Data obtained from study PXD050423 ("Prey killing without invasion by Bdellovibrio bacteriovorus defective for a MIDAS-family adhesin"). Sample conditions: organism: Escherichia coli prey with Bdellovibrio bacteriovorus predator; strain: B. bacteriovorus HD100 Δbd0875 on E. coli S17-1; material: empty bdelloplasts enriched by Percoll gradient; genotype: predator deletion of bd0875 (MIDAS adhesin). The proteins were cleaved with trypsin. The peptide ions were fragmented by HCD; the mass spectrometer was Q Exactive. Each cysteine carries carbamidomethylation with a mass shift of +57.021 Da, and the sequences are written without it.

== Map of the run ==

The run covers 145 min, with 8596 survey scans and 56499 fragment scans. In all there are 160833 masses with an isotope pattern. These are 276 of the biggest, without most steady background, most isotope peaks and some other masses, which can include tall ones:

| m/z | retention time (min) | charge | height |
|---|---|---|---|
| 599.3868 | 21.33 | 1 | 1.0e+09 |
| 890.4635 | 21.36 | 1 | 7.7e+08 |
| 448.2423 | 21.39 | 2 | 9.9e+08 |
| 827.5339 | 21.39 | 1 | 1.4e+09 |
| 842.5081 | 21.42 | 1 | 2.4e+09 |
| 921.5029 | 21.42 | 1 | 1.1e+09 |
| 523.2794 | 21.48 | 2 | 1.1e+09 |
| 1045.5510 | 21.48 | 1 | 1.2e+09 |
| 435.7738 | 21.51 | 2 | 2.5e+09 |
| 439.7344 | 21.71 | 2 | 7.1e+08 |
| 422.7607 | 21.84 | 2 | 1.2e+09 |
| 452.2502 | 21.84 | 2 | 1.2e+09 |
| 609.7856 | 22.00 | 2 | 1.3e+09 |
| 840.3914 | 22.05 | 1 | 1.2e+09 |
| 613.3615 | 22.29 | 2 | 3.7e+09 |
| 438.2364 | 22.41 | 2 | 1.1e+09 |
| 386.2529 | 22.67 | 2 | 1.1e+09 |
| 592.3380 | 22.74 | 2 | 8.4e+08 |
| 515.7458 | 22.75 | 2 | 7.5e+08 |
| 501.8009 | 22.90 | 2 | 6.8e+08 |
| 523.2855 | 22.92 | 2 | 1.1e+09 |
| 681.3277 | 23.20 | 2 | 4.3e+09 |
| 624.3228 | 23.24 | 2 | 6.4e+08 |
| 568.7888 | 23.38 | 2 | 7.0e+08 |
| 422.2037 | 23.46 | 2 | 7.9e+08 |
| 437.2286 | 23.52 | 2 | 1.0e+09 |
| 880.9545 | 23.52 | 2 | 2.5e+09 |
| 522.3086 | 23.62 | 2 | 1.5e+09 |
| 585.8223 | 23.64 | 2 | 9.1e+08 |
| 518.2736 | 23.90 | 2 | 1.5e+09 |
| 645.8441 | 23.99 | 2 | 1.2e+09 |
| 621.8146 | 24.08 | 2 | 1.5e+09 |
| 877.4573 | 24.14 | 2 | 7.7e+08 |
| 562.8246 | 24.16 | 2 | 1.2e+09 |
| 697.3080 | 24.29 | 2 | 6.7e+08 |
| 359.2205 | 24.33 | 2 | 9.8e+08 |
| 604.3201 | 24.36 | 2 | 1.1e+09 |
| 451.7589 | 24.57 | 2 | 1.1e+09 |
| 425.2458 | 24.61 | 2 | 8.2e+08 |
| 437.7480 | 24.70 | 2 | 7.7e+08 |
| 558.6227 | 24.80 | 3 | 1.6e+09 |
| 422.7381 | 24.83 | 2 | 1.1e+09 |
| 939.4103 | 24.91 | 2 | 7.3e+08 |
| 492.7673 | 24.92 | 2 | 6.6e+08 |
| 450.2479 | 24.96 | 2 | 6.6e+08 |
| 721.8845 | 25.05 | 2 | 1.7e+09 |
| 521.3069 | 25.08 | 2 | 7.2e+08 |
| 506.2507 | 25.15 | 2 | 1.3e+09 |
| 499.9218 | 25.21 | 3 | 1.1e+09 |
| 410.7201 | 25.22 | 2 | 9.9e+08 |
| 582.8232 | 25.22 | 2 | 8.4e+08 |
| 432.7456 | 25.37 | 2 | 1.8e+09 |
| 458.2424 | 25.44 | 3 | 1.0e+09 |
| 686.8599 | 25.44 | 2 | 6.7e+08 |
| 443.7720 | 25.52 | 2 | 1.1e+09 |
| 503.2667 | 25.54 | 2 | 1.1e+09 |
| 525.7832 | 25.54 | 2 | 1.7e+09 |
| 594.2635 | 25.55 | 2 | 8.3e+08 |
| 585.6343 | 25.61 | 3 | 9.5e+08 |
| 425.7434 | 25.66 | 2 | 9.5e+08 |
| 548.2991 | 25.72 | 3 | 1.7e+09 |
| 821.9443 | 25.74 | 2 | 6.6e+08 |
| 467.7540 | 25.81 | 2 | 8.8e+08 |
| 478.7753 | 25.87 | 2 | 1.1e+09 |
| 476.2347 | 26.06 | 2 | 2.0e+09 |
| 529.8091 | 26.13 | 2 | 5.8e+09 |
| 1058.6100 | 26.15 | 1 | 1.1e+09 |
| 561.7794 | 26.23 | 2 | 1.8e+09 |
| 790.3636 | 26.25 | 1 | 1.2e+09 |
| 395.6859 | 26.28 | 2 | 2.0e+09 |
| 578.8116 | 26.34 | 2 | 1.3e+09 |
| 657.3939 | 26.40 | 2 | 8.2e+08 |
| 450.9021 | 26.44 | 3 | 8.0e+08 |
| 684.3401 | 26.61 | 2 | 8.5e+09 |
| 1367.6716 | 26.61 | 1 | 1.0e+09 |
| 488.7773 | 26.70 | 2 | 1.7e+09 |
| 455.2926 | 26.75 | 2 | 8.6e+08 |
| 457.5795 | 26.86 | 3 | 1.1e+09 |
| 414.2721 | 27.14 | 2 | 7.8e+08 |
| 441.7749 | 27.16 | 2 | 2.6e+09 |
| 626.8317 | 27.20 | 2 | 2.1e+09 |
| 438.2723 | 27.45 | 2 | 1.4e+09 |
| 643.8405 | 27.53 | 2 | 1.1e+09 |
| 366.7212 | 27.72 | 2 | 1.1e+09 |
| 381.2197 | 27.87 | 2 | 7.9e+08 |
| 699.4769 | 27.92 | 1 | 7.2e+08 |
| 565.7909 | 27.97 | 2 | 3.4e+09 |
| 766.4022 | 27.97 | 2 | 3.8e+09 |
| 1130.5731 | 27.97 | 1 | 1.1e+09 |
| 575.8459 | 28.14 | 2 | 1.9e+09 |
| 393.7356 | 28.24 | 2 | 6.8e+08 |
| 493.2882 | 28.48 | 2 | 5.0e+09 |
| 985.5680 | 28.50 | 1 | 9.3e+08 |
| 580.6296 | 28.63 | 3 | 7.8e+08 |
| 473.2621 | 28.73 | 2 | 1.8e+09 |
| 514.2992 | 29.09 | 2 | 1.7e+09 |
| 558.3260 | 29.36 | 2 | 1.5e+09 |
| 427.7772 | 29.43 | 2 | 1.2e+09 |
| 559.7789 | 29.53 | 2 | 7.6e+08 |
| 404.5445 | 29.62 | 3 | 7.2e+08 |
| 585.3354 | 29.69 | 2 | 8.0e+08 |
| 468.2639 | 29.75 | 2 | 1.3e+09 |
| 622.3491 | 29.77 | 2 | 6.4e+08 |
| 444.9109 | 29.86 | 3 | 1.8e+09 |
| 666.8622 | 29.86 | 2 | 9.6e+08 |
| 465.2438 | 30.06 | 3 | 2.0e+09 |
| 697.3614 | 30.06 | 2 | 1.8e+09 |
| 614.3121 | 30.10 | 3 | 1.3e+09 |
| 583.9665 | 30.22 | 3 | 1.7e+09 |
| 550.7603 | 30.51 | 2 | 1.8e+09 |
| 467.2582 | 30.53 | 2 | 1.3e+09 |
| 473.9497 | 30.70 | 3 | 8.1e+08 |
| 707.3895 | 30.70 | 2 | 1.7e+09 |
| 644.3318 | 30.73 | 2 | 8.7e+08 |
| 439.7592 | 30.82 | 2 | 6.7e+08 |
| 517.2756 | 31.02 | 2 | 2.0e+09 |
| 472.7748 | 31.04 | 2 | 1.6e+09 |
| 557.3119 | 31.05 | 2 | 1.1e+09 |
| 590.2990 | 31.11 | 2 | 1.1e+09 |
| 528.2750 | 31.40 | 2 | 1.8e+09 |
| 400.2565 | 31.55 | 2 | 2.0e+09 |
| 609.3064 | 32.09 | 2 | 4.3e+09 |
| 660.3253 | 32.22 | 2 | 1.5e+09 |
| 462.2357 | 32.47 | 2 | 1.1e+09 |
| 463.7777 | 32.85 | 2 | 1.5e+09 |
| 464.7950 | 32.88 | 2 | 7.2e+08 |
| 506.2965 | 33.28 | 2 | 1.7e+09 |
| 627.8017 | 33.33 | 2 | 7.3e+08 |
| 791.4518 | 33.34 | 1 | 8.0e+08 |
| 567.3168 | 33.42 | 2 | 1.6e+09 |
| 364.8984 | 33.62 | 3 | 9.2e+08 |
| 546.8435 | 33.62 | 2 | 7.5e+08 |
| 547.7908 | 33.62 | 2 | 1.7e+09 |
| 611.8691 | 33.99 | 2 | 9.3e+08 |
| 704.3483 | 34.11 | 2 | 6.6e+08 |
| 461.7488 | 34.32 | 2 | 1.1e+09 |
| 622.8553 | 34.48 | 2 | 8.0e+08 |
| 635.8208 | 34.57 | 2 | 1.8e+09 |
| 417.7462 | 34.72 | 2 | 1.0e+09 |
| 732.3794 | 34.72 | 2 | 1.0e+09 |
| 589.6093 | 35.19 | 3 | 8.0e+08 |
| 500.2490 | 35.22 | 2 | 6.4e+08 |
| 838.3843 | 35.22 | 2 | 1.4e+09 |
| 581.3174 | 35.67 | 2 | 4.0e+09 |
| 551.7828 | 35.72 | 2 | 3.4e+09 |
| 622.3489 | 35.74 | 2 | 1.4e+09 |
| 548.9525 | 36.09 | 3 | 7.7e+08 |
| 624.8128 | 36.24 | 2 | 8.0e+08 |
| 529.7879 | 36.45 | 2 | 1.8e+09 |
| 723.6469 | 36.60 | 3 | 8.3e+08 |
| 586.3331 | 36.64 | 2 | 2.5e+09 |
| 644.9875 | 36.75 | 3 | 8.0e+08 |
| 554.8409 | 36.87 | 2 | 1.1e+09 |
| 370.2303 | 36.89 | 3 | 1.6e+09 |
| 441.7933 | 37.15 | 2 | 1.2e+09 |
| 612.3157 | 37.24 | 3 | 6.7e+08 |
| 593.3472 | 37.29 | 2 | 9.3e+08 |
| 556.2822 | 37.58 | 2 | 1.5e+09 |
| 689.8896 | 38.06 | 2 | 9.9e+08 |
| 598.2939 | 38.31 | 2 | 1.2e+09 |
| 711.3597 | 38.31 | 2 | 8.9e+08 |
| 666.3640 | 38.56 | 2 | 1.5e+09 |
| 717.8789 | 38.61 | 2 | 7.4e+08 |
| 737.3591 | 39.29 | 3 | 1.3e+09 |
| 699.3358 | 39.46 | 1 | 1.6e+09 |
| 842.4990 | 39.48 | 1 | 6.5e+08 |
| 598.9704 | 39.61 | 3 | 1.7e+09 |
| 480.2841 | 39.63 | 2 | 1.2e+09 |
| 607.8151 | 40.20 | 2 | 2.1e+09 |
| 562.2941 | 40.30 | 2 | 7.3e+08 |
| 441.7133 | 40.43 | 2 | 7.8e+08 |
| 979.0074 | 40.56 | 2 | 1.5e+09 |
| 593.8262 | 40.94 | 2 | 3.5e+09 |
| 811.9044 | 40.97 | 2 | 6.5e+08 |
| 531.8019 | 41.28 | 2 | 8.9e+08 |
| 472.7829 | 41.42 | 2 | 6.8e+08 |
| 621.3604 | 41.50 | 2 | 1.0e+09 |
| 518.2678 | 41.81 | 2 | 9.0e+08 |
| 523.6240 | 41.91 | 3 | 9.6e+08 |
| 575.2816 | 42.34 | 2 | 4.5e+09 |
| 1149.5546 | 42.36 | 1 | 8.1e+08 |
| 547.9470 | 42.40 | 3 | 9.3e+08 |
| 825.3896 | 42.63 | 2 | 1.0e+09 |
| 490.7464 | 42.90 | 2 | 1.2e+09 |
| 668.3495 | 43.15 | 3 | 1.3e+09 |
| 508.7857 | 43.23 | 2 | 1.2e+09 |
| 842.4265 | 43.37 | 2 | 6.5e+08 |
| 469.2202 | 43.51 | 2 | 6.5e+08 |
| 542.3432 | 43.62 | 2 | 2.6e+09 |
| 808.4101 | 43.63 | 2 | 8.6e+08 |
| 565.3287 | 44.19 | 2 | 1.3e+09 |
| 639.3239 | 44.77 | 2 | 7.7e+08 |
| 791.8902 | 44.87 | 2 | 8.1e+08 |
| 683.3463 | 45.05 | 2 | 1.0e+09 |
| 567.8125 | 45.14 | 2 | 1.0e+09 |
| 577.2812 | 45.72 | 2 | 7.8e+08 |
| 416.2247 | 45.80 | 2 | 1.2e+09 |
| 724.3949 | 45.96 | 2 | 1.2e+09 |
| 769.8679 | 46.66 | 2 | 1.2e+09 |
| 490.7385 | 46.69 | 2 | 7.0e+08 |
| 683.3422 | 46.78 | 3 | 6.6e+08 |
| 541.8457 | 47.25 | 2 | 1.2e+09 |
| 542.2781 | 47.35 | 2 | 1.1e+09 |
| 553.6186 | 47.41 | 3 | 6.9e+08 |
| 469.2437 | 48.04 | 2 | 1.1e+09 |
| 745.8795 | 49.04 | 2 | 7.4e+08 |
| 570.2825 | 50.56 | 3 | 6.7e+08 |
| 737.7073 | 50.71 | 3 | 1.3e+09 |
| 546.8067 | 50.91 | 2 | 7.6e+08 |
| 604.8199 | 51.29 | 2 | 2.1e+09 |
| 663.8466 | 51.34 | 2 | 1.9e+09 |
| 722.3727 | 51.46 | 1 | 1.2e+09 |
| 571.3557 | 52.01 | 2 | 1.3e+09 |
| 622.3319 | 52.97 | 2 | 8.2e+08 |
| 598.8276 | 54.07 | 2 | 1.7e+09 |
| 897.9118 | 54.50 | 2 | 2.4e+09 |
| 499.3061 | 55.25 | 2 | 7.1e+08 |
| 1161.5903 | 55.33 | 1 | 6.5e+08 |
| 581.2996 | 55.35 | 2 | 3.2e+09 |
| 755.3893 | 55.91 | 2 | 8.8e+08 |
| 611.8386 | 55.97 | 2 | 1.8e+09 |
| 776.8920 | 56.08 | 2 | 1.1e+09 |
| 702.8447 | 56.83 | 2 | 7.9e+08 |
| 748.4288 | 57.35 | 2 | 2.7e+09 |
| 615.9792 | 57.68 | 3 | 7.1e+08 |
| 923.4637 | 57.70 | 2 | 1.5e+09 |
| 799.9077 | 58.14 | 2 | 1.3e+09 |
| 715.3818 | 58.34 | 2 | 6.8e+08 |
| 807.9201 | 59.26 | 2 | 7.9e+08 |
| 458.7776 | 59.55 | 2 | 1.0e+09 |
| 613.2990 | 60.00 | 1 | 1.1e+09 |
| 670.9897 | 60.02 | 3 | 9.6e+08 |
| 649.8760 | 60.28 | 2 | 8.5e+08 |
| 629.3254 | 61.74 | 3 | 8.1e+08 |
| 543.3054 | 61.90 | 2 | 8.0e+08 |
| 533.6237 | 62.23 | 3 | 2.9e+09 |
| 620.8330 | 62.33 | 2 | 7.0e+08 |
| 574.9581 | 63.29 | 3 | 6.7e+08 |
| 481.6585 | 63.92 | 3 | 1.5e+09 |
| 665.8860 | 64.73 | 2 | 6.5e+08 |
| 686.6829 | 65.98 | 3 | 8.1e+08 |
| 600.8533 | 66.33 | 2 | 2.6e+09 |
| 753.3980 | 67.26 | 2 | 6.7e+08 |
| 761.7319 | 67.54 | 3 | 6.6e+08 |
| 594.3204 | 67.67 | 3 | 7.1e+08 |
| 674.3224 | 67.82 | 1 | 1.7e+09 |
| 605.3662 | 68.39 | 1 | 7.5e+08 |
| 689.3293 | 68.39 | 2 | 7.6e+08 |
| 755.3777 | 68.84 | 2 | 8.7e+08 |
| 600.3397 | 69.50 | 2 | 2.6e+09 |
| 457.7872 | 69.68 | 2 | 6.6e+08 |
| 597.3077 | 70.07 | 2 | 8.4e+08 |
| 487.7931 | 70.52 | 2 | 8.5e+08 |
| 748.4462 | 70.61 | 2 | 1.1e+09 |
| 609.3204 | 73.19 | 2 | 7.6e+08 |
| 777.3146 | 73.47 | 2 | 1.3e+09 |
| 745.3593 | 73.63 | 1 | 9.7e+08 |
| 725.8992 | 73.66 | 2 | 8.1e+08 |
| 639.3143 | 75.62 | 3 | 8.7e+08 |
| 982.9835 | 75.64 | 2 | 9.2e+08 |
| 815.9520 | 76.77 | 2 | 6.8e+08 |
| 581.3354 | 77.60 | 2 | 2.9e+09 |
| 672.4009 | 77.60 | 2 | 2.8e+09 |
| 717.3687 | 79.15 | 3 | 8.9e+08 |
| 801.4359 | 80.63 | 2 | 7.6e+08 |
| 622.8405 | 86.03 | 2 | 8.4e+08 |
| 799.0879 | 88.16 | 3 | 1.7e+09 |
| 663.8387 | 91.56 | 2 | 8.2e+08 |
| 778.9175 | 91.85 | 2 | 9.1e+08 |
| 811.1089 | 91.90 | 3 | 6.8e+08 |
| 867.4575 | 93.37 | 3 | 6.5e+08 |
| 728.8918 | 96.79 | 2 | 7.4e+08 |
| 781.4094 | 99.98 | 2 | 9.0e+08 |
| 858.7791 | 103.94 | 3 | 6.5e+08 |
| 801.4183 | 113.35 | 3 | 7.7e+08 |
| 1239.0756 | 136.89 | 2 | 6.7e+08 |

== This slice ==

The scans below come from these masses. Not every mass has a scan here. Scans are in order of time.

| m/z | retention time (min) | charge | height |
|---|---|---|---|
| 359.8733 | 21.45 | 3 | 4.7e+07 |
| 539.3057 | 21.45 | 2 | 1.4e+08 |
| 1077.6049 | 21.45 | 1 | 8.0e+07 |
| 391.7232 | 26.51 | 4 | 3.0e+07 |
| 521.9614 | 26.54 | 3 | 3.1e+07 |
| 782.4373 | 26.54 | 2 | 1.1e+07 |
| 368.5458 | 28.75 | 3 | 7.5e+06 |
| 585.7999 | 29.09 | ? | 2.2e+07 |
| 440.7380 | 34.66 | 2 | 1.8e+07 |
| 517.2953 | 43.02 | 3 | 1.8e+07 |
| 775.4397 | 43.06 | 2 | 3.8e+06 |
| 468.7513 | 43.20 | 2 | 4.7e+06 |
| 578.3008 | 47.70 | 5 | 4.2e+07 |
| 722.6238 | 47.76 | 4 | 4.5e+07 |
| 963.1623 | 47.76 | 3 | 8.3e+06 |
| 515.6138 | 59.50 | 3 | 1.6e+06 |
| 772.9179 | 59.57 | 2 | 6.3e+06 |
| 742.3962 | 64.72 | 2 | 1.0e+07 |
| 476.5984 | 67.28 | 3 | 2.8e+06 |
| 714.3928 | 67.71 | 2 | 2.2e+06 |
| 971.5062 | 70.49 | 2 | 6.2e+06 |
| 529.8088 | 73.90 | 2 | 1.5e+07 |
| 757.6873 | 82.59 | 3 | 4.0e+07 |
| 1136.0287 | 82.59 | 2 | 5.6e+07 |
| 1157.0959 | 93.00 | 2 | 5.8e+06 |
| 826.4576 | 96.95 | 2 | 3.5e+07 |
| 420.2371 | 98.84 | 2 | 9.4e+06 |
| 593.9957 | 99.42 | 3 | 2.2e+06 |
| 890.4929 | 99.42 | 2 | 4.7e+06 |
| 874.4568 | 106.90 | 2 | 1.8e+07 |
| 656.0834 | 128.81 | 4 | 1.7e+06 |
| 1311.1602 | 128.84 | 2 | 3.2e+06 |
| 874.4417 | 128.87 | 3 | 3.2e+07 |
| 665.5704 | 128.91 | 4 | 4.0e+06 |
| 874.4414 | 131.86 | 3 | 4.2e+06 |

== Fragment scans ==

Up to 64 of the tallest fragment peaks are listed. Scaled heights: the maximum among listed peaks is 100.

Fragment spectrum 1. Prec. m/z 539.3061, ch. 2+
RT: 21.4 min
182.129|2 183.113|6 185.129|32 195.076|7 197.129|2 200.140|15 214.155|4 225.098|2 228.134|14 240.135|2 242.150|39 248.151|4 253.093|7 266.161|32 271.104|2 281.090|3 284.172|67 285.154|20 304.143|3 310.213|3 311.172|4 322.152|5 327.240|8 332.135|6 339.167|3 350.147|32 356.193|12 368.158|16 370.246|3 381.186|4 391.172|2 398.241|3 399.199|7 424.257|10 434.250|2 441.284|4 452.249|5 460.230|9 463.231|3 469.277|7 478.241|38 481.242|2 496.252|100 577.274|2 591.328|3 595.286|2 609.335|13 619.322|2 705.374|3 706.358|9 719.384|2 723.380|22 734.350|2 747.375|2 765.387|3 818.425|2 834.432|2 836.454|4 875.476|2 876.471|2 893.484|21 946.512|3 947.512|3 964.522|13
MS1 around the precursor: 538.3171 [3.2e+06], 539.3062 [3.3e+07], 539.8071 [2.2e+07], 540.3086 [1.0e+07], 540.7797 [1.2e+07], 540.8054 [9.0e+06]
Peptide matches:
- IAGINIPDHK (99%)
Peak identities: 185.13 [b2] | 200.14 [int. IN-28] | 214.16 [a3] | 225.10 [int. DH-28] | 228.13 [int. IN] | 242.15 [b3] | 253.09 [int. DH] | 266.16 [y2-18] | 284.17 [y2] | 285.15 [int. GIN] | 350.15 [int. PDH] | 356.19 [int. AGIN] | 381.19 [y3-18] | 398.24 [int. GINI] | 399.20 [y3] | 441.28 [a5] | 452.25 [b5-17] | 463.23 [int. IPDH] | 469.28 [b5] | 478.24 [y4-18] | 496.25 [y4] | 591.33 [y5-18] | 609.34 [y5] | 705.37 [y6-18] | 706.36 [y6-17] | 723.38 [y6] | 875.48 [y8-18] | 893.48 [y8] | 946.51 [y9-18] | 947.51 [y9-18 isotope] | 964.52 [y9]

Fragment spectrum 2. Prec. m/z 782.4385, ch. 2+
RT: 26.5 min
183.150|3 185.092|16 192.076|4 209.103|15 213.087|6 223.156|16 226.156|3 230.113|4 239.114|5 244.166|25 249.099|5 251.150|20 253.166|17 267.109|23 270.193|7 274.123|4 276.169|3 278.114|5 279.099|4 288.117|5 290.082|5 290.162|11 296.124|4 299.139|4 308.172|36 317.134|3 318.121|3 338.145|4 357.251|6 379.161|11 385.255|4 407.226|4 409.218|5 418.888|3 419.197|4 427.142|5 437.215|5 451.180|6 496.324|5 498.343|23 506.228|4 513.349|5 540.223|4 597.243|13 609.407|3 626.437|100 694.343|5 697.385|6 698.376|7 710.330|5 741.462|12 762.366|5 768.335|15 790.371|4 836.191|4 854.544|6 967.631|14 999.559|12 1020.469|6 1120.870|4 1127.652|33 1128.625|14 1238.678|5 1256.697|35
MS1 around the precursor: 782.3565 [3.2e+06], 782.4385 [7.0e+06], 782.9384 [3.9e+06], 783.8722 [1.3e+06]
Peptide matches:
- VAHECILDIRPLK (98%)
Peak identities: 209.10 [int. AH] | 239.11 [int. HE-28] | 249.10 [int. HE-18] | 267.11 [int. HE] | 270.19 [int. IR] | 274.12 [int. CI] | 290.08 [int. EC] | 290.16 [b3-18] | 308.17 [b3] | 338.15 [int. AHE] | 357.25 [y3] | 409.22 [a4] | 427.14 [int. HEC] | 437.22 [b4] | 496.32 [y4-17] | 513.35 [y4] | 540.22 [int. HECI] | 597.24 [b5] | 609.41 [y5-17] | 626.44 [y5] | 697.39 [y11(2+)] | 710.33 [b6] | 741.46 [y6] | 854.54 [y7] | 967.63 [y8] | 1127.65 [y9] | 1238.68 [y10-18] | 1256.70 [y10]

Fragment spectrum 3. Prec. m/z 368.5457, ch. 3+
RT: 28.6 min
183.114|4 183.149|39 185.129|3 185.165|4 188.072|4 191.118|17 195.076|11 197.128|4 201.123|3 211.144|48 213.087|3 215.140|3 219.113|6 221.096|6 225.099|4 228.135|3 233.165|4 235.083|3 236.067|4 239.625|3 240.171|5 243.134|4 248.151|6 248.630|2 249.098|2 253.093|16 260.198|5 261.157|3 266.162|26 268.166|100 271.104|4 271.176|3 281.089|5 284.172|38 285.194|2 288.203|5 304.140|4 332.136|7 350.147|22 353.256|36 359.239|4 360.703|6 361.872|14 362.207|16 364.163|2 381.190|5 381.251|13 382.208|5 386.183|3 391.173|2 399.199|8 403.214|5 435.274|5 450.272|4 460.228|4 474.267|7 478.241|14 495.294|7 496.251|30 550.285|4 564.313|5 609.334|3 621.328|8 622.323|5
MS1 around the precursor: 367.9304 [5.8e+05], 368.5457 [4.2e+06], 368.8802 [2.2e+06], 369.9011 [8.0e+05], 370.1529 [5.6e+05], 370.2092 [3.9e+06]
Relative to scan 1, the neutral mass is about 26.02 Da heavier. Shared peaks include that scan's y2, y3, y4 and y5. Shifted by that mass: scan 1's b2 to 211.14, b3 to 268.17, b5 to 495.29.
Peptide matches:
- (+26)-IAGINIPDHK (90%)
Peak identities: 183.15 [a2] | 211.14 [b2] | 213.09 [int. PD] | 225.10 [int. DH-28] | 228.14 [int. IN] | 239.63 [y4-18(2+)] | 240.17 [a3] | 248.63 [y4(2+)] | 253.09 [int. DH] | 266.16 [y2-18] | 268.17 [b3] | 284.17 [y2] | 350.15 [int. PDH] | 353.26 [a4] | 381.19 [y3-18] | 381.25 [b4] | 399.20 [y3] | 478.24 [y4-18] | 495.29 [b5] | 496.25 [y4] | 609.33 [y5]

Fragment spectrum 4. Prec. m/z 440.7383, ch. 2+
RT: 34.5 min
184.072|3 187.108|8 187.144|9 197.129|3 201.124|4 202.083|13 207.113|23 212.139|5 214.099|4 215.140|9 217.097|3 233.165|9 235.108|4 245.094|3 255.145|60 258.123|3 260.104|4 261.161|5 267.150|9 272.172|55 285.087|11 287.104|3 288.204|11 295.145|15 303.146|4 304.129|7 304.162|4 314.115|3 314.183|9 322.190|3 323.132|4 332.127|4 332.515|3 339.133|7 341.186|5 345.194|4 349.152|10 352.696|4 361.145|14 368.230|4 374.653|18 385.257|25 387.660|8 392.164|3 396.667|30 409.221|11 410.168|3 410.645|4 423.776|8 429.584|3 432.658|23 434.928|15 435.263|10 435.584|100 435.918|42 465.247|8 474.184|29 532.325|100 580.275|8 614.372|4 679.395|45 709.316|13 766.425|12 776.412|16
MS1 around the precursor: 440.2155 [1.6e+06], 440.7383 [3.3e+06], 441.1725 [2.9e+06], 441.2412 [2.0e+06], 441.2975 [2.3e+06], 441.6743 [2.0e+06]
Peptide matches:
- NSFFIPR (99%)
Peak identities: 184.07 [b2-18] | 202.08 [b2] | 255.15 [y2-17] | 272.17 [y2] | 332.13 [b3-17] | 349.15 [b3] | 368.23 [y3-17] | 385.26 [y3] | 532.33 [y4] | 679.40 [y5] | 766.43 [y6]

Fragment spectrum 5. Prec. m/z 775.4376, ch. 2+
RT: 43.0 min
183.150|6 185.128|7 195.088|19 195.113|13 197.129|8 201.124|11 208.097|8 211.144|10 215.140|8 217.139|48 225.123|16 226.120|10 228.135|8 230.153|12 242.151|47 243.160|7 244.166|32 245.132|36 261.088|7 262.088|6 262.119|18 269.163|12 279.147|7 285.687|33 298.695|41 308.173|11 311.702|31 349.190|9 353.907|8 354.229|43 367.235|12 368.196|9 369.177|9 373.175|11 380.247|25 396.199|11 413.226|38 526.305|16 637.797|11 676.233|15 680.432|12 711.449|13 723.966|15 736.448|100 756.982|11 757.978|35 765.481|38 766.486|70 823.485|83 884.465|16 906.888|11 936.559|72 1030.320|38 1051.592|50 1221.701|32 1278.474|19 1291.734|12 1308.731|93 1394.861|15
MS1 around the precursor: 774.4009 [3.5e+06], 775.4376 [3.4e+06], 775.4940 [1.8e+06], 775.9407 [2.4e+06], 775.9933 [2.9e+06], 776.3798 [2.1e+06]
Peptide matches:
- IQSGLDLSPIITHR (99%)
Peak identities: 183.15 [int. PI-28] | 197.13 [int. IT-18] | 201.12 [int. LS] | 211.14 [int. PI] | 215.14 [int. IT] | 225.12 [b2-17] | 242.15 [b2] | 368.20 [b4-18] | 369.18 [b4-17] | 373.18 [int. SGLD] | 396.20 [y3-17] | 413.23 [y3] | 736.45 [y6] | 823.49 [y7] | 936.56 [y8] | 1051.59 [y9] | 1221.70 [y11] | 1308.73 [y12]

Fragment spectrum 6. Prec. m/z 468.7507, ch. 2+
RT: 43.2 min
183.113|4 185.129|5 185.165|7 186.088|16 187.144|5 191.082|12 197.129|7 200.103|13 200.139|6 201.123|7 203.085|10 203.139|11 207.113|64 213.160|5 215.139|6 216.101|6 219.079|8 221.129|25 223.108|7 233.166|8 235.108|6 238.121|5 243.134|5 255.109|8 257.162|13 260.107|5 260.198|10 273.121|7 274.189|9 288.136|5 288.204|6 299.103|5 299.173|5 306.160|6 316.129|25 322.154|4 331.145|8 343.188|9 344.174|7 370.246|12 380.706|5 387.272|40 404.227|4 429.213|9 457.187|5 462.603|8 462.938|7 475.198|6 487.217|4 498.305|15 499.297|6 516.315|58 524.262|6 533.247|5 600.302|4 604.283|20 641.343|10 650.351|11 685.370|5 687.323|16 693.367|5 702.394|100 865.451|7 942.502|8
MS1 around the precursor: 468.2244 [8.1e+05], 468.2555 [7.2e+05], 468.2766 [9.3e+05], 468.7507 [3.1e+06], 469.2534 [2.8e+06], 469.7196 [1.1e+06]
Peptide matches:
- AYWELVR (99%)
Peak identities: 185.17 [int. LV-28] | 207.11 [a2] | 213.16 [int. LV] | 215.14 [int. EL-28] | 235.11 [b2] | 243.13 [int. EL] | 257.16 [y2-17] | 274.19 [y2] | 288.14 [int. WE-28] | 316.13 [int. WE] | 343.19 [y5-17(2+)] | 370.25 [y3-17] | 387.27 [y3] | 429.21 [int. WEL] | 498.31 [y4-18] | 516.32 [y4] | 685.37 [y5-17] | 702.39 [y5] | 865.45 [y6]

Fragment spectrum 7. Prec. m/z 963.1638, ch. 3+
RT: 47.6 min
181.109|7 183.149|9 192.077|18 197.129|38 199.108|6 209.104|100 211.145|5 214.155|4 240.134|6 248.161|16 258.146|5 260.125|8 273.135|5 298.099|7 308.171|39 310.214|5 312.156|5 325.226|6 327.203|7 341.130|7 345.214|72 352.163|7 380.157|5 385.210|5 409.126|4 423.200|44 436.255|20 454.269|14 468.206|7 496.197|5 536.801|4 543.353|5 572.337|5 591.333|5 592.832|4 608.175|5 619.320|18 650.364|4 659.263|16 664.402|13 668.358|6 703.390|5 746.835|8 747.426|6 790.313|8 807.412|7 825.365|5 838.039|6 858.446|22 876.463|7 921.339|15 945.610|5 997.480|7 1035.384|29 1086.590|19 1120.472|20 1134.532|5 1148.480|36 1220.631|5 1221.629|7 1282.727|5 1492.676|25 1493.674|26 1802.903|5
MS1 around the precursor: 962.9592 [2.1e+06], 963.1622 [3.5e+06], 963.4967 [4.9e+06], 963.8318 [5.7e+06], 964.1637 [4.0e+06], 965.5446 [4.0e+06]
Peptide matches:
- AHVDPVKEPIPVIPTCHYMMGGIPTK (99%)
Peak identities: 181.11 [a2] | 183.15 [int. PI-28] | 197.13 [int. PV] | 199.11 [int. PT] | 209.10 [b2] | 211.15 [int. PI] | 240.13 [int. KE-18] | 248.16 [y2] | 258.15 [int. KE] | 298.10 [int. CH] | 308.17 [b3] | 310.21 [int. IPV] | 312.16 [int. VDP] | 325.23 [int. PVK] | 327.20 [y3-18] | 345.21 [y3] | 352.16 [int. HVD] | 423.20 [b4] | 454.27 [int. PVKE] | 496.20 [int. PTCH] | 572.34 [y6] | 619.32 [b6] | 659.26 [int. PTCHY] | 664.40 [int. PVKEPI] | 703.39 [y7] | 746.84 [y13(2+)] | 747.43 [b7] | 858.45 [b8-18] | 876.46 [b8] | 997.48 [y9] | 1086.59 [b10] | 1134.53 [y10] | 1282.73 [b12] | 1492.68 [y13] | 1493.67 [y13 isotope]

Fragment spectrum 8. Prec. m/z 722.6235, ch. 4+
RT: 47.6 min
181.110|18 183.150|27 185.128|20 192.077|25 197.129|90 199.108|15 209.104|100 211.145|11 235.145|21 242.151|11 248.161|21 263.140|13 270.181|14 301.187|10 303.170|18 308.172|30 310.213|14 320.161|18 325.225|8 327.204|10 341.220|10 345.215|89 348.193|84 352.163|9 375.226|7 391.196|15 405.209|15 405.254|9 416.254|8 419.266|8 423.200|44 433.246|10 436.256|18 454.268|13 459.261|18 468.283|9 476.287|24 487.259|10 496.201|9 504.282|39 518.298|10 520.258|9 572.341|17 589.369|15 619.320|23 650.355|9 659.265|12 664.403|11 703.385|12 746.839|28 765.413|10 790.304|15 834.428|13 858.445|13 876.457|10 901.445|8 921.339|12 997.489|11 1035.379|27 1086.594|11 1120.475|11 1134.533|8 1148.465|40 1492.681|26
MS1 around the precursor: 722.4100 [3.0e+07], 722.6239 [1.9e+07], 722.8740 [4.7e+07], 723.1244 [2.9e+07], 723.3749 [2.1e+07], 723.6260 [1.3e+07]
The same neutral mass as scan 7, in a different charge state and at about the same time. Shared peaks include scan 7's y2, y3, y6, y7, y9, y10, y13 and y13(2+).
Peptide matches:
- AHVDPVKEPIPVIPTCHYMMGGIPTK (99%)
Peak identities: 181.11 [a2] | 209.10 [b2] | 248.16 [y2] | 308.17 [b3] | 310.21 [int. IPV] | 325.23 [int. PVK] | 327.20 [y3-18] | 345.22 [y3] | 352.16 [int. HVD] | 423.20 [b4] | 454.27 [int. PVKE] | 468.28 [int. KEPI] | 487.26 [b9(2+)] | 496.20 [int. PTCH] | 520.26 [b5] | 572.34 [y6] | 619.32 [b6] | 659.27 [int. PTCHY] | 664.40 [int. PVKEPI] | 703.39 [y7] | 746.84 [y13(2+)] | 790.30 [int. PTCHYM] | 834.43 [y8] | 858.45 [b8-18] | 876.46 [b8] | 901.45 [y16(2+)] | 997.49 [y9] | 1086.59 [b10] | 1134.53 [y10] | 1492.68 [y13]

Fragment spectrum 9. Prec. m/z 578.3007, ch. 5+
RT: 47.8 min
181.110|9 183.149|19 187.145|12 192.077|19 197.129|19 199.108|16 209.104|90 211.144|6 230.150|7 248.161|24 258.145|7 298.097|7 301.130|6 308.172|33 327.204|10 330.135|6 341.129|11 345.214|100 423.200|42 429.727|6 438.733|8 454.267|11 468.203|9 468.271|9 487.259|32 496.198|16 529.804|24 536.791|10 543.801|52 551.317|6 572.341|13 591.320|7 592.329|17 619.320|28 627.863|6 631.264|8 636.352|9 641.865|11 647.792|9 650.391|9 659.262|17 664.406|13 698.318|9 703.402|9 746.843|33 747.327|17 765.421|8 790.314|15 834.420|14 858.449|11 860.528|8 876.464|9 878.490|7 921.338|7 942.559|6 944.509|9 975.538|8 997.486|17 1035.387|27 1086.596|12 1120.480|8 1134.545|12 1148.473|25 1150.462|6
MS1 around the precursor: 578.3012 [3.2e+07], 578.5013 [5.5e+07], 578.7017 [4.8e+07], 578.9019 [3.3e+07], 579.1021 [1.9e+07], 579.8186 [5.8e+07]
Same neutral mass as scan 8, in a different charge state and at about the same time. The peaks in common include that scan's b10, y2, y3, y6, y8, y9, y10 and y13(2+).
Peptide matches:
- AHVDPVKEPIPVIPTCHYMMGGIPTK (99%)
Peak identities: 181.11 [a2] | 183.15 [int. PI-28] | 197.13 [int. PV] | 199.11 [int. PT] | 209.10 [b2] | 211.14 [int. PI] | 230.15 [y2-18] | 248.16 [y2] | 258.15 [int. KE] | 298.10 [int. CH] | 301.13 [int. HY] | 308.17 [b3] | 327.20 [y3-18] | 345.21 [y3] | 423.20 [b4] | 429.73 [b8-18(2+)] | 438.73 [b8(2+)] | 454.27 [int. PVKE] | 487.26 [b9(2+)] | 496.20 [int. PTCH] | 543.80 [b10(2+)] | 551.32 [int. PVKEP] | 572.34 [y6] | 592.33 [b11(2+)] | 619.32 [b6] | 641.87 [b12(2+)] | 647.79 [y11(2+)] | 659.26 [int. PTCHY] | 664.41 [int. PVKEPI] | 698.32 [y12(2+)] | 746.84 [y13(2+)] | 834.42 [y8] | 858.45 [b8-18] | 876.46 [b8] | 997.49 [y9] | 1086.60 [b10] | 1134.55 [y10]

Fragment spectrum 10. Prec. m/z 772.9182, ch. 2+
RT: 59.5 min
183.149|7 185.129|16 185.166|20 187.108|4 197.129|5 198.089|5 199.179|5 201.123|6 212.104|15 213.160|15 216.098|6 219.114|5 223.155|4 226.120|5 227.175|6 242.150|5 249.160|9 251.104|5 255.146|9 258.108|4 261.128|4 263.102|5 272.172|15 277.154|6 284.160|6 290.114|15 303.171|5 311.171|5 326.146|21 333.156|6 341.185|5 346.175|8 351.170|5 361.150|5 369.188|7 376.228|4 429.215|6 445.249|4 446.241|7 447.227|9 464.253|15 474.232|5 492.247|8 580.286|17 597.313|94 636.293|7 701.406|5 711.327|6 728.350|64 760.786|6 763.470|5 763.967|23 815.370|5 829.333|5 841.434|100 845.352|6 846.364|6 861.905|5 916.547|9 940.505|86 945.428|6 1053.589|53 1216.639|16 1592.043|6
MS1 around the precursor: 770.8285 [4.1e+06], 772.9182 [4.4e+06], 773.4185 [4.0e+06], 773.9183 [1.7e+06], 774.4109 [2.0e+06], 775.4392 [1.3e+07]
Peptide matches:
- LAGSYLVLMPNNPR (99%)
Peak identities: 185.13 [b2] | 185.17 [int. LV-28] | 198.09 [int. AGS-18] | 212.10 [int. PN] | 213.16 [int. LV] | 216.10 [int. AGS] | 242.15 [b3] | 249.16 [int. YL-28] | 251.10 [int. SY] | 255.15 [y2-17] | 272.17 [y2] | 277.15 [int. YL] | 311.17 [b4-18] | 326.15 [int. PNN] | 369.19 [y3-17] | 464.25 [a5] | 474.23 [b5-18] | 492.25 [b5] | 580.29 [y5-17] | 597.31 [y5] | 711.33 [y6-17] | 728.35 [y6] | 841.43 [y7] | 940.51 [y8] | 1053.59 [y9] | 1216.64 [y10]

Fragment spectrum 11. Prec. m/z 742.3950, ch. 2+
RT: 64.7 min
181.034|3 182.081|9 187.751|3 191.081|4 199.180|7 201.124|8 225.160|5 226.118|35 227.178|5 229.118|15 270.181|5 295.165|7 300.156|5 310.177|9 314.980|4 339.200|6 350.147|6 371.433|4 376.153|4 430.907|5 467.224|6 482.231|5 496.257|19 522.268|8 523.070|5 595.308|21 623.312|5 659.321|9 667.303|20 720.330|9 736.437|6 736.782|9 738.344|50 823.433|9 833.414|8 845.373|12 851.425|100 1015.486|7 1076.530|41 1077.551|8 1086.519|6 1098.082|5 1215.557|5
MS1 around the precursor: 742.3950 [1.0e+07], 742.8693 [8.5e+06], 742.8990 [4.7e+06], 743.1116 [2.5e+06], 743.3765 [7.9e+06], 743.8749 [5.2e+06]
Peptide matches:
- AIAEHTDLPQILY (99%)
Peak identities: 182.08 [y1] | 201.12 [int. DL-28] | 226.12 [int. PQ] | 229.12 [int. DL] | 295.17 [y2] | 339.20 [int. LPQ] | 467.22 [int. HTDL] | 522.27 [b5] | 595.31 [b11(2+)] | 623.31 [b6] | 720.33 [b7-18] | 738.34 [b7] | 823.43 [a8] | 833.41 [b8-18] | 851.43 [b8] | 1076.53 [b10]

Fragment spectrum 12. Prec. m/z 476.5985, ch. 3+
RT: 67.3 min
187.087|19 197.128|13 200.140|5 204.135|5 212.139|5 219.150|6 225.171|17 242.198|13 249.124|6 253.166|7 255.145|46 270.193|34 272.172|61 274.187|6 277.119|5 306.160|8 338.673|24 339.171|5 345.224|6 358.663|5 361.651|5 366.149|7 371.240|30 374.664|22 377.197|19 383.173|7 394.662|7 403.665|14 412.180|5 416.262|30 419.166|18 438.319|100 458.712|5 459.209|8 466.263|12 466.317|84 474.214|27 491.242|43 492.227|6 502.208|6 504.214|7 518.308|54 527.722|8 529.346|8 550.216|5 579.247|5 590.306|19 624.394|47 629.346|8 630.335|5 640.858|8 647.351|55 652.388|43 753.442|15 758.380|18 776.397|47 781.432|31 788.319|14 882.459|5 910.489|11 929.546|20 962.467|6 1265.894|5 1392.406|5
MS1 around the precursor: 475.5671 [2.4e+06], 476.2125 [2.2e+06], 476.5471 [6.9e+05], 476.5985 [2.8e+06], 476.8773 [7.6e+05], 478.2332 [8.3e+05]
Peptide matches:
- RIPVWEEFVPR (99%)
Peak identities: 197.13 [int. PV] | 242.20 [a2] | 249.12 [int. EF-28] | 253.17 [b2-17] | 255.15 [y2-17] | 270.19 [b2] | 272.17 [y2] | 277.12 [int. EF] | 371.24 [y3] | 438.32 [a4] | 466.32 [b4] | 518.31 [y4] | 624.39 [a5] | 629.35 [y5-18] | 630.34 [y5-17] | 647.35 [y5] | 652.39 [b5] | 753.44 [a6] | 758.38 [y6-18] | 776.40 [y6] | 781.43 [b6] | 910.49 [b7] | 962.47 [y7]

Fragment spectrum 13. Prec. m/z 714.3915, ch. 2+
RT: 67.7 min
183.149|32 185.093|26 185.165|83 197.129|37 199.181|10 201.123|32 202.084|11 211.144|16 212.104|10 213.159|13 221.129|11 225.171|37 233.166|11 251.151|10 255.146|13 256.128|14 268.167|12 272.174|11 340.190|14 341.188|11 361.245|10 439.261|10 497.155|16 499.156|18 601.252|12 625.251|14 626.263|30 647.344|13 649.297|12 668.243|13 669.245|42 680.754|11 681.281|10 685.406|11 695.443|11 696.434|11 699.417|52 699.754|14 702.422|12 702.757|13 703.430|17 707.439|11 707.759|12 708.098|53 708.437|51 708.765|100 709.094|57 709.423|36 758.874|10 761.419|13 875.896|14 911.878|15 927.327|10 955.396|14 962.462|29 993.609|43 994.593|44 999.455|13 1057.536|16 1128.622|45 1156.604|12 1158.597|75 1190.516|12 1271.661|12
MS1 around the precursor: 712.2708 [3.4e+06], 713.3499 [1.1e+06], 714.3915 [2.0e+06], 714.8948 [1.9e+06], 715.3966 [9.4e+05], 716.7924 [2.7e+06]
Same neutral mass as scan 12, at another charge and at about the same time. The peaks in common include scan 12's y2, y5 and y7.
Peptide matches:
- RIPVWEEFVPR (70%)
- none of these (30%)
Peak identities: 255.15 [y2-17] | 272.17 [y2] | 647.34 [y5] | 962.46 [y7] | 1057.54 [b8] | 1156.60 [b9] | 1158.60 [y9] | 1271.66 [y10]

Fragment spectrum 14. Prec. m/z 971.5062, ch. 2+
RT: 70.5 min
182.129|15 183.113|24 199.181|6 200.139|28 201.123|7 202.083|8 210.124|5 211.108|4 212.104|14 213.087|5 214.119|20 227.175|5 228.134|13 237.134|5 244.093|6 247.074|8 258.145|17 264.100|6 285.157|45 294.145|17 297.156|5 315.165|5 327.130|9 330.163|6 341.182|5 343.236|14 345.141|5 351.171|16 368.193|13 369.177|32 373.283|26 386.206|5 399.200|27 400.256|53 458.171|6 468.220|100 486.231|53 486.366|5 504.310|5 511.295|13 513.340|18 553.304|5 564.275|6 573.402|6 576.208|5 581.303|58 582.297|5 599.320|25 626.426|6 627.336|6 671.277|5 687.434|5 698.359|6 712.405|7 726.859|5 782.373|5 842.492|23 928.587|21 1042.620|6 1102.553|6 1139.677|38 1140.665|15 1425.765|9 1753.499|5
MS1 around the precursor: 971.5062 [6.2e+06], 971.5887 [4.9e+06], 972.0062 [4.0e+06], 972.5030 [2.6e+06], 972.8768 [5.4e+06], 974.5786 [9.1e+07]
Peptide matches:
- QVTGMGDNPSLSELIGPVK (99%)
Peak identities: 200.14 [a2] | 210.12 [b2-18] | 211.11 [b2-17] | 228.13 [b2] | 258.15 [int. VTG] | 327.13 [int. DNP] | 343.24 [y3] | 368.19 [b4-18] | 369.18 [b4-17] | 386.21 [b4] | 400.26 [y4] | 513.34 [y5] | 626.43 [y6] | 627.34 [int. PSLSEL] | 671.28 [b7-18] | 842.49 [y8] | 1042.62 [y10] | 1139.68 [y11] | 1425.77 [y14]

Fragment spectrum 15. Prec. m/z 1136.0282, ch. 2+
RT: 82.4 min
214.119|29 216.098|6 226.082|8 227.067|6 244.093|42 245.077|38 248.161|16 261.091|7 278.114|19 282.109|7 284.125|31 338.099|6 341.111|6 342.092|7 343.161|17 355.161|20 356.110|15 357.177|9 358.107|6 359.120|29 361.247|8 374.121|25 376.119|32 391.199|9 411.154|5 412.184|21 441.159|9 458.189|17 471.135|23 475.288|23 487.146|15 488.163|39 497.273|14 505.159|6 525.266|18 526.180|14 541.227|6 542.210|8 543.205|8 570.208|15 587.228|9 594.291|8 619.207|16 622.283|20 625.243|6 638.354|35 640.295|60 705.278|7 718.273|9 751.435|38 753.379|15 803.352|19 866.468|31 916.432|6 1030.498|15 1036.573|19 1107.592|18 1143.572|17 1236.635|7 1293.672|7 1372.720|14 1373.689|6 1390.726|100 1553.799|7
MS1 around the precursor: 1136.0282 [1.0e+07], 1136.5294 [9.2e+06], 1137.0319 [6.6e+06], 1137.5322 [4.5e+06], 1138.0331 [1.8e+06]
Peptide matches:
- VNEDEMYPGEAGIDIYNLTK (99%)
Peak identities: 214.12 [b2] | 248.16 [y2] | 284.13 [int. PGE] | 341.11 [int. NED-18] | 343.16 [b3] | 355.16 [int. PGEA] | 356.11 [int. EDE-18] | 357.18 [int. AGID] | 358.11 [int. DEM-18] | 359.12 [int. NED] | 361.25 [y3] | 374.12 [int. EDE] | 376.12 [int. DEM] | 391.20 [int. IYN] | 412.18 [int. PGEAG] | 441.16 [b4-17] | 458.19 [b4] | 475.29 [y4] | 488.16 [int. NEDE] | 505.16 [int. EDEM] | 525.27 [int. PGEAGI] | 570.21 [b5-17] | 587.23 [b5] | 638.35 [y5] | 718.27 [b6] | 751.44 [y6] | 866.47 [y7] | 1036.57 [y9] | 1107.59 [y10] | 1236.64 [y11] | 1293.67 [y12] | 1372.72 [y13-18] | 1373.69 [y13-17] | 1390.73 [y13] | 1553.80 [y14]

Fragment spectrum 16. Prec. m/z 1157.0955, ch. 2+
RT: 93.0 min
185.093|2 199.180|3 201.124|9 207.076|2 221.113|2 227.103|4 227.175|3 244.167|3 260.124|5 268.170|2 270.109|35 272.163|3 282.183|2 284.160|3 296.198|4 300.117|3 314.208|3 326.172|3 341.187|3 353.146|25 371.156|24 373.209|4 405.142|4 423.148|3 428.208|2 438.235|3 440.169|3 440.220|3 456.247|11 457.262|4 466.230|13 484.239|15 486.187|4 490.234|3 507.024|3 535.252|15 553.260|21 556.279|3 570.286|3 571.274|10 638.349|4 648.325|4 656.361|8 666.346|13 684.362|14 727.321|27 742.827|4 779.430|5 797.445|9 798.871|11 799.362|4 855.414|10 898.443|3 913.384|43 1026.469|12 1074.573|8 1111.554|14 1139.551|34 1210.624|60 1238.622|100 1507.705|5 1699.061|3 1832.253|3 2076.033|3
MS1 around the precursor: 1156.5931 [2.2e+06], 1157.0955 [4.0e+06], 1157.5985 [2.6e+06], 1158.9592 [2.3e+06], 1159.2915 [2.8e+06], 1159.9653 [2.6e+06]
Peptide matches: not identified

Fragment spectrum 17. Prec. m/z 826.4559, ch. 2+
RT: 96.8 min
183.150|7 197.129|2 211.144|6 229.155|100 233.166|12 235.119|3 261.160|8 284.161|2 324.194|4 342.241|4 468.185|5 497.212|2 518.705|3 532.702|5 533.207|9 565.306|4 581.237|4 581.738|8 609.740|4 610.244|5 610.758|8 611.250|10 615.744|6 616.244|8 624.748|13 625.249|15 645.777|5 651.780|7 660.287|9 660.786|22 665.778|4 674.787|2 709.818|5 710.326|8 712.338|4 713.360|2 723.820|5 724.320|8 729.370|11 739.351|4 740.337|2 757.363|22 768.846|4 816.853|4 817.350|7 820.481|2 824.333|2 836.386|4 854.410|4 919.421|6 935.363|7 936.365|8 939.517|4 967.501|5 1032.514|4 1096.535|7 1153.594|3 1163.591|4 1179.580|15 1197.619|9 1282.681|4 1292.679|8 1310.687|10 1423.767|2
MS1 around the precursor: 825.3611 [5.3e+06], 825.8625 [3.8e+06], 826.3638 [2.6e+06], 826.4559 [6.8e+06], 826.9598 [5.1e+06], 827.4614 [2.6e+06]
Peptide matches:
- LFSTGNHPIETLLPL (99%)
Peak identities: 211.14 [y2-18] | 229.16 [y2] | 233.17 [a2] | 235.12 [int. HP] | 261.16 [b2] | 342.24 [y3] | 565.31 [y10-17(2+)] | 729.37 [a7] | 739.35 [b7-18] | 740.34 [b7-17] | 757.36 [b7] | 854.41 [b8] | 967.50 [b9] | 1096.54 [b10] | 1179.58 [b11-18] | 1282.68 [a12] | 1292.68 [b12-18] | 1310.69 [b12] | 1423.77 [b13]

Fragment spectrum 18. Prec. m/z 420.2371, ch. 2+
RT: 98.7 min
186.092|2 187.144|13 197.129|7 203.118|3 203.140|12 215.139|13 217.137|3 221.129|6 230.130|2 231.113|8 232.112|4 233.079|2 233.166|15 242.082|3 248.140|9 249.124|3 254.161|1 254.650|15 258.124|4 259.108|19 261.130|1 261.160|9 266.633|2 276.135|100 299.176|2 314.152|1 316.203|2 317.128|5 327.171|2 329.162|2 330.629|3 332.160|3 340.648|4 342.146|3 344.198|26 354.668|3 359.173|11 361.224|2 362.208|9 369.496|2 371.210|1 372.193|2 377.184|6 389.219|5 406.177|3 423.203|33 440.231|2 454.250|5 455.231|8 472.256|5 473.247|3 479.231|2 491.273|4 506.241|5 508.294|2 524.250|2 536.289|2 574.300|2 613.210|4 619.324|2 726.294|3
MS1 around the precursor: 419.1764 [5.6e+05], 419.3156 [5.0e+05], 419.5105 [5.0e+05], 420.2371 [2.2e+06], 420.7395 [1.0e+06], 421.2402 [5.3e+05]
Peptide matches:
- FQFITLA (80%)
- none of these (20%)
Peak identities: 187.14 [int. IT-28] | 197.13 [int. IT-18] | 203.14 [y2] | 215.14 [int. IT] | 233.17 [int. FI-28] | 248.14 [a2] | 258.12 [b2-18] | 259.11 [b2-17] | 261.16 [int. FI] | 276.14 [b2] | 344.20 [int. FIT-18] | 362.21 [int. FIT] | 389.22 [int. QFI] | 406.18 [b3-17] | 423.20 [b3] | 508.29 [a4] | 536.29 [b4] | 619.32 [b5-18]

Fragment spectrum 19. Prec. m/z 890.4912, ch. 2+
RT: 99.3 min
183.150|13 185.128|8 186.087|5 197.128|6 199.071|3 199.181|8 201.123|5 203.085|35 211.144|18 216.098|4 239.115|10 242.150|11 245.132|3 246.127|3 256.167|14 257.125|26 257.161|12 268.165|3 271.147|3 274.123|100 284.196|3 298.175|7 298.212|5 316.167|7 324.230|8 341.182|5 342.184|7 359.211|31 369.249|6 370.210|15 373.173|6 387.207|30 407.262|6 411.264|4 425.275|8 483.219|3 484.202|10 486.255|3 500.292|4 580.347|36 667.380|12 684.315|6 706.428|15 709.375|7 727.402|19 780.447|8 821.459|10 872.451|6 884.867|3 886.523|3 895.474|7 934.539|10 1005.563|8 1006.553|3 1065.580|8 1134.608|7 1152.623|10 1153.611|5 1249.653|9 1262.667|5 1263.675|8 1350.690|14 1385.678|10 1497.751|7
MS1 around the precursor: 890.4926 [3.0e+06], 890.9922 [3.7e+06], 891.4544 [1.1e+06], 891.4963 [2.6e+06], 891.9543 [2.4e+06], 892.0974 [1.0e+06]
Peptide matches:
- MAALIQSGLDLSPIITH (99%)
Peak identities: 183.15 [int. PI-28] | 185.13 [int. AL] | 201.12 [int. LS] | 203.09 [b2] | 211.14 [int. PI] | 216.10 [int. QS] | 239.12 [y2-18] | 242.15 [int. IQ] | 246.13 [a3] | 256.17 [int. AAL] | 257.13 [y2] | 274.12 [b3] | 298.18 [int. LSP] | 298.21 [int. ALI] | 324.23 [int. PII] | 359.21 [a4] | 369.25 [int. AALI] | 370.21 [y3] | 373.17 [int. SGLD] | 387.21 [b4] | 411.26 [int. LSPI] | 425.28 [int. PIIT] | 500.29 [b5] | 580.35 [y5] | 667.38 [y6] | 1134.61 [y11-18] | 1152.62 [y11] | 1262.67 [y12-18]

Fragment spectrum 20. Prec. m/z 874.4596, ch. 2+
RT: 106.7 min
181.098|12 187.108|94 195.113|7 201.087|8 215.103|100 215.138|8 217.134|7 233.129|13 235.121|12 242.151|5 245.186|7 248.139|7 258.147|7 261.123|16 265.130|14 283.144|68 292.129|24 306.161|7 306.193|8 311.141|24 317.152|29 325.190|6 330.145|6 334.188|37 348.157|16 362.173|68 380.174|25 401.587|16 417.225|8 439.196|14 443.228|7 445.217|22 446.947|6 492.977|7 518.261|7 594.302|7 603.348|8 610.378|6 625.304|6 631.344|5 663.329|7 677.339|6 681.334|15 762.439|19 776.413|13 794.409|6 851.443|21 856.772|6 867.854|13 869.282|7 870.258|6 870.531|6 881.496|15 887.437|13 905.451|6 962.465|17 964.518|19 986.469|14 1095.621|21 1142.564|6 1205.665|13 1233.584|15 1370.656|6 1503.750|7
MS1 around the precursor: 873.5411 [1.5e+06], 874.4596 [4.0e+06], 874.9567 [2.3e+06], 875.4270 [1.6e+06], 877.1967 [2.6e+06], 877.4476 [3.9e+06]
Peptide matches:
- DVFYQPVHPYSIGLL (60%)
- none of these (40%)
Peak identities: 187.11 [a2] | 215.10 [b2] | 245.19 [y2] | 258.15 [int. SIG] | 325.19 [int. QPV] | 330.15 [int. PYS-18] | 334.19 [int. PVH] | 348.16 [int. PYS] | 362.17 [b3] | 439.20 [int. FYQ] | 518.26 [int. PYSIG] | 594.30 [int. PVHPY] | 631.34 [int. PYSIGL] | 681.33 [int. PVHPYS] | 762.44 [y7] | 881.50 [y8-18] | 986.47 [b8] | 1095.62 [y10] | 1205.67 [y11-18]

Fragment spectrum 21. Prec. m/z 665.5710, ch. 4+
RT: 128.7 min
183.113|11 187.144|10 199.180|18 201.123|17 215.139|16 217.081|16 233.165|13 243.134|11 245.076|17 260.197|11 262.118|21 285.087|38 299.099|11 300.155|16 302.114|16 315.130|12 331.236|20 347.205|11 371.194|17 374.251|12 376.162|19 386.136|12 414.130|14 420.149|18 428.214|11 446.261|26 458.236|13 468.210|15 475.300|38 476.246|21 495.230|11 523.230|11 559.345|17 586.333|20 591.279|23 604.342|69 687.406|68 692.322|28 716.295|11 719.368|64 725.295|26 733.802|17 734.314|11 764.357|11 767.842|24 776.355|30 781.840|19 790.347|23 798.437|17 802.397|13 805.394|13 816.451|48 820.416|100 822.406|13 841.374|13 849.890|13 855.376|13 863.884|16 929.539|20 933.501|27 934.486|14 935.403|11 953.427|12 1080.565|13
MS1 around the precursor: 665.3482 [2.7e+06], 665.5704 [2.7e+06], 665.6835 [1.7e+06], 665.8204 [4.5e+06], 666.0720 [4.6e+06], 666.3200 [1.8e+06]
Peptide matches:
- WDEVGVDVVAEATGLFLTDETARK + a calcium ion in place of two protons (+37.947 Da) (site open) (40%)
- none of these (60%)
Peak identities: 302.11 [b2] | 371.19 [int. VGVD] | 374.25 [y3] | 458.24 [int. ETAR] | 475.30 [y4] | 586.33 [y5-18] | 604.34 [y5] | 719.37 [y6] | 820.42 [y7] | 933.50 [y8] | 1080.57 [y9]

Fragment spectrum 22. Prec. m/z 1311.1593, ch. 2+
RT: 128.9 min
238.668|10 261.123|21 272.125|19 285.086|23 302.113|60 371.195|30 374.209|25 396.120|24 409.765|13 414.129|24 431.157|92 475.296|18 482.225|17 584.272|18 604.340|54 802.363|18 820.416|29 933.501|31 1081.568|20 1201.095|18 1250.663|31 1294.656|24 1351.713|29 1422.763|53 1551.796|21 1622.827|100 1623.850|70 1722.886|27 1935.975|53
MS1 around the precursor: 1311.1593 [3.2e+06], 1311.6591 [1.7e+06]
Peptide matches:
- WDEVGVDVVAEATGLFLTDETARK (99%)
Peak identities: 272.13 [int. GVD] | 302.11 [b2] | 431.16 [b3] | 475.30 [y4] | 604.34 [y5] | 820.42 [y7] | 933.50 [y8] | 1250.66 [y11] | 1351.71 [y12] | 1422.76 [y13] | 1551.80 [y14] | 1622.83 [y15] | 1935.98 [y18]

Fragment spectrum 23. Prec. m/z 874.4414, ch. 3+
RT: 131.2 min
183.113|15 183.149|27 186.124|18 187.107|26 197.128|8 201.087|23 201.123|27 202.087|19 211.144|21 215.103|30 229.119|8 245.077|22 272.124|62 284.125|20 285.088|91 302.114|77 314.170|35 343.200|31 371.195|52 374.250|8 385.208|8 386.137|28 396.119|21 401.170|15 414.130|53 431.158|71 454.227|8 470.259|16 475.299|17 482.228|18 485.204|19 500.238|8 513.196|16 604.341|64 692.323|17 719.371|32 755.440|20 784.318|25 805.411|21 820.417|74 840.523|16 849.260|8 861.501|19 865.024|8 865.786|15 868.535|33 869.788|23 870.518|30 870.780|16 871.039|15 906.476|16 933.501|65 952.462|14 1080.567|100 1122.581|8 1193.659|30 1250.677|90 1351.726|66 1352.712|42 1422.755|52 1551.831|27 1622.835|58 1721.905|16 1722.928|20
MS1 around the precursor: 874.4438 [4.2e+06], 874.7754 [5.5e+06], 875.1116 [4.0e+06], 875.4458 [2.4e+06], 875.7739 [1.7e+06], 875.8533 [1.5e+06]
Same neutral mass as scan 22, in a different charge state, but 2 min later. Recurring here: that scan's y4, y5, y7, y8, y11, y12, y13 and y15.
Peptide matches:
- WDEVGVDVVAEATGLFLTDETARK (99%)
Peak identities: 187.11 [int. VD-28] | 201.09 [int. AE] | 201.12 [int. EV-28] | 215.10 [int. VD] | 229.12 [int. EV] | 245.08 [int. DE] | 272.12 [int. GVD] | 302.11 [b2] | 314.17 [int. VDV] | 343.20 [int. ATGL] | 371.20 [int. VGVD] | 374.25 [y3] | 385.21 [int. EVGV] | 401.17 [int. DEVG] | 431.16 [b3] | 475.30 [y4] | 604.34 [y5] | 719.37 [y6] | 820.42 [y7] | 933.50 [y8] | 1080.57 [y9] | 1193.66 [y10] | 1250.68 [y11] | 1351.73 [y12] | 1422.76 [y13] | 1622.84 [y15] | 1721.91 [y16]

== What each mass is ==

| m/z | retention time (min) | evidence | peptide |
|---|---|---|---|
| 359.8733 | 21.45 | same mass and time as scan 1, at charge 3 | IAGINIPDHK |
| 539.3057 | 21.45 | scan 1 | IAGINIPDHK |
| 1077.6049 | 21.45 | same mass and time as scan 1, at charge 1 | IAGINIPDHK |
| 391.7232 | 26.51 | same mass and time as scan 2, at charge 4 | VAHECILDIRPLK |
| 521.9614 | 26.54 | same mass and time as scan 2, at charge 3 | VAHECILDIRPLK |
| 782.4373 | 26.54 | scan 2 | VAHECILDIRPLK |
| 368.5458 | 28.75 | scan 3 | (+26)-IAGINIPDHK |
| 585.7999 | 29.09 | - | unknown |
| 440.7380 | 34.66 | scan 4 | NSFFIPR |
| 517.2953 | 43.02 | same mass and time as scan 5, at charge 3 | IQSGLDLSPIITHR |
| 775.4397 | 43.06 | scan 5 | IQSGLDLSPIITHR |
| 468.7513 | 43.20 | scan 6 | AYWELVR |
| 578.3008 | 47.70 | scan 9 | AHVDPVKEPIPVIPTCHYMMGGIPTK |
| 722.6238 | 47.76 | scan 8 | AHVDPVKEPIPVIPTCHYMMGGIPTK |
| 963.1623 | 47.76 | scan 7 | AHVDPVKEPIPVIPTCHYMMGGIPTK |
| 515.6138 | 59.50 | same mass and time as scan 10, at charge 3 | LAGSYLVLMPNNPR |
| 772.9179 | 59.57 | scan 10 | LAGSYLVLMPNNPR |
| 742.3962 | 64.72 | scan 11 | AIAEHTDLPQILY |
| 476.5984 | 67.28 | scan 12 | RIPVWEEFVPR |
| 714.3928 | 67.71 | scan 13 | RIPVWEEFVPR (uncertain) |
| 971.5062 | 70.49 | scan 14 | QVTGMGDNPSLSELIGPVK |
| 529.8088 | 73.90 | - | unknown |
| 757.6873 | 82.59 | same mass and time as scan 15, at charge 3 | VNEDEMYPGEAGIDIYNLTK |
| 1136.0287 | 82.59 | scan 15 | VNEDEMYPGEAGIDIYNLTK |
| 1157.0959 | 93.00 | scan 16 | unknown |
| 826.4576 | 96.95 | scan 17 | LFSTGNHPIETLLPL |
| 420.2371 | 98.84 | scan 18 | FQFITLA (uncertain) |
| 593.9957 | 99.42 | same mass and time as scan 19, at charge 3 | MAALIQSGLDLSPIITH |
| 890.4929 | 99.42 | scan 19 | MAALIQSGLDLSPIITH |
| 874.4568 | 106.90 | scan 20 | DVFYQPVHPYSIGLL (uncertain) |
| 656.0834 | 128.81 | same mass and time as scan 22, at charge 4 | WDEVGVDVVAEATGLFLTDETARK |
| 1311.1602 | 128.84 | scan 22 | WDEVGVDVVAEATGLFLTDETARK |
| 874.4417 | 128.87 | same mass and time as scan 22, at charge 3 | WDEVGVDVVAEATGLFLTDETARK |
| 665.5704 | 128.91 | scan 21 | WDEVGVDVVAEATGLFLTDETARK and a calcium ion in place of two protons (+37.947 Da), position not fixed by the fragments (only a guess) |
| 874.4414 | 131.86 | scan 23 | WDEVGVDVVAEATGLFLTDETARK |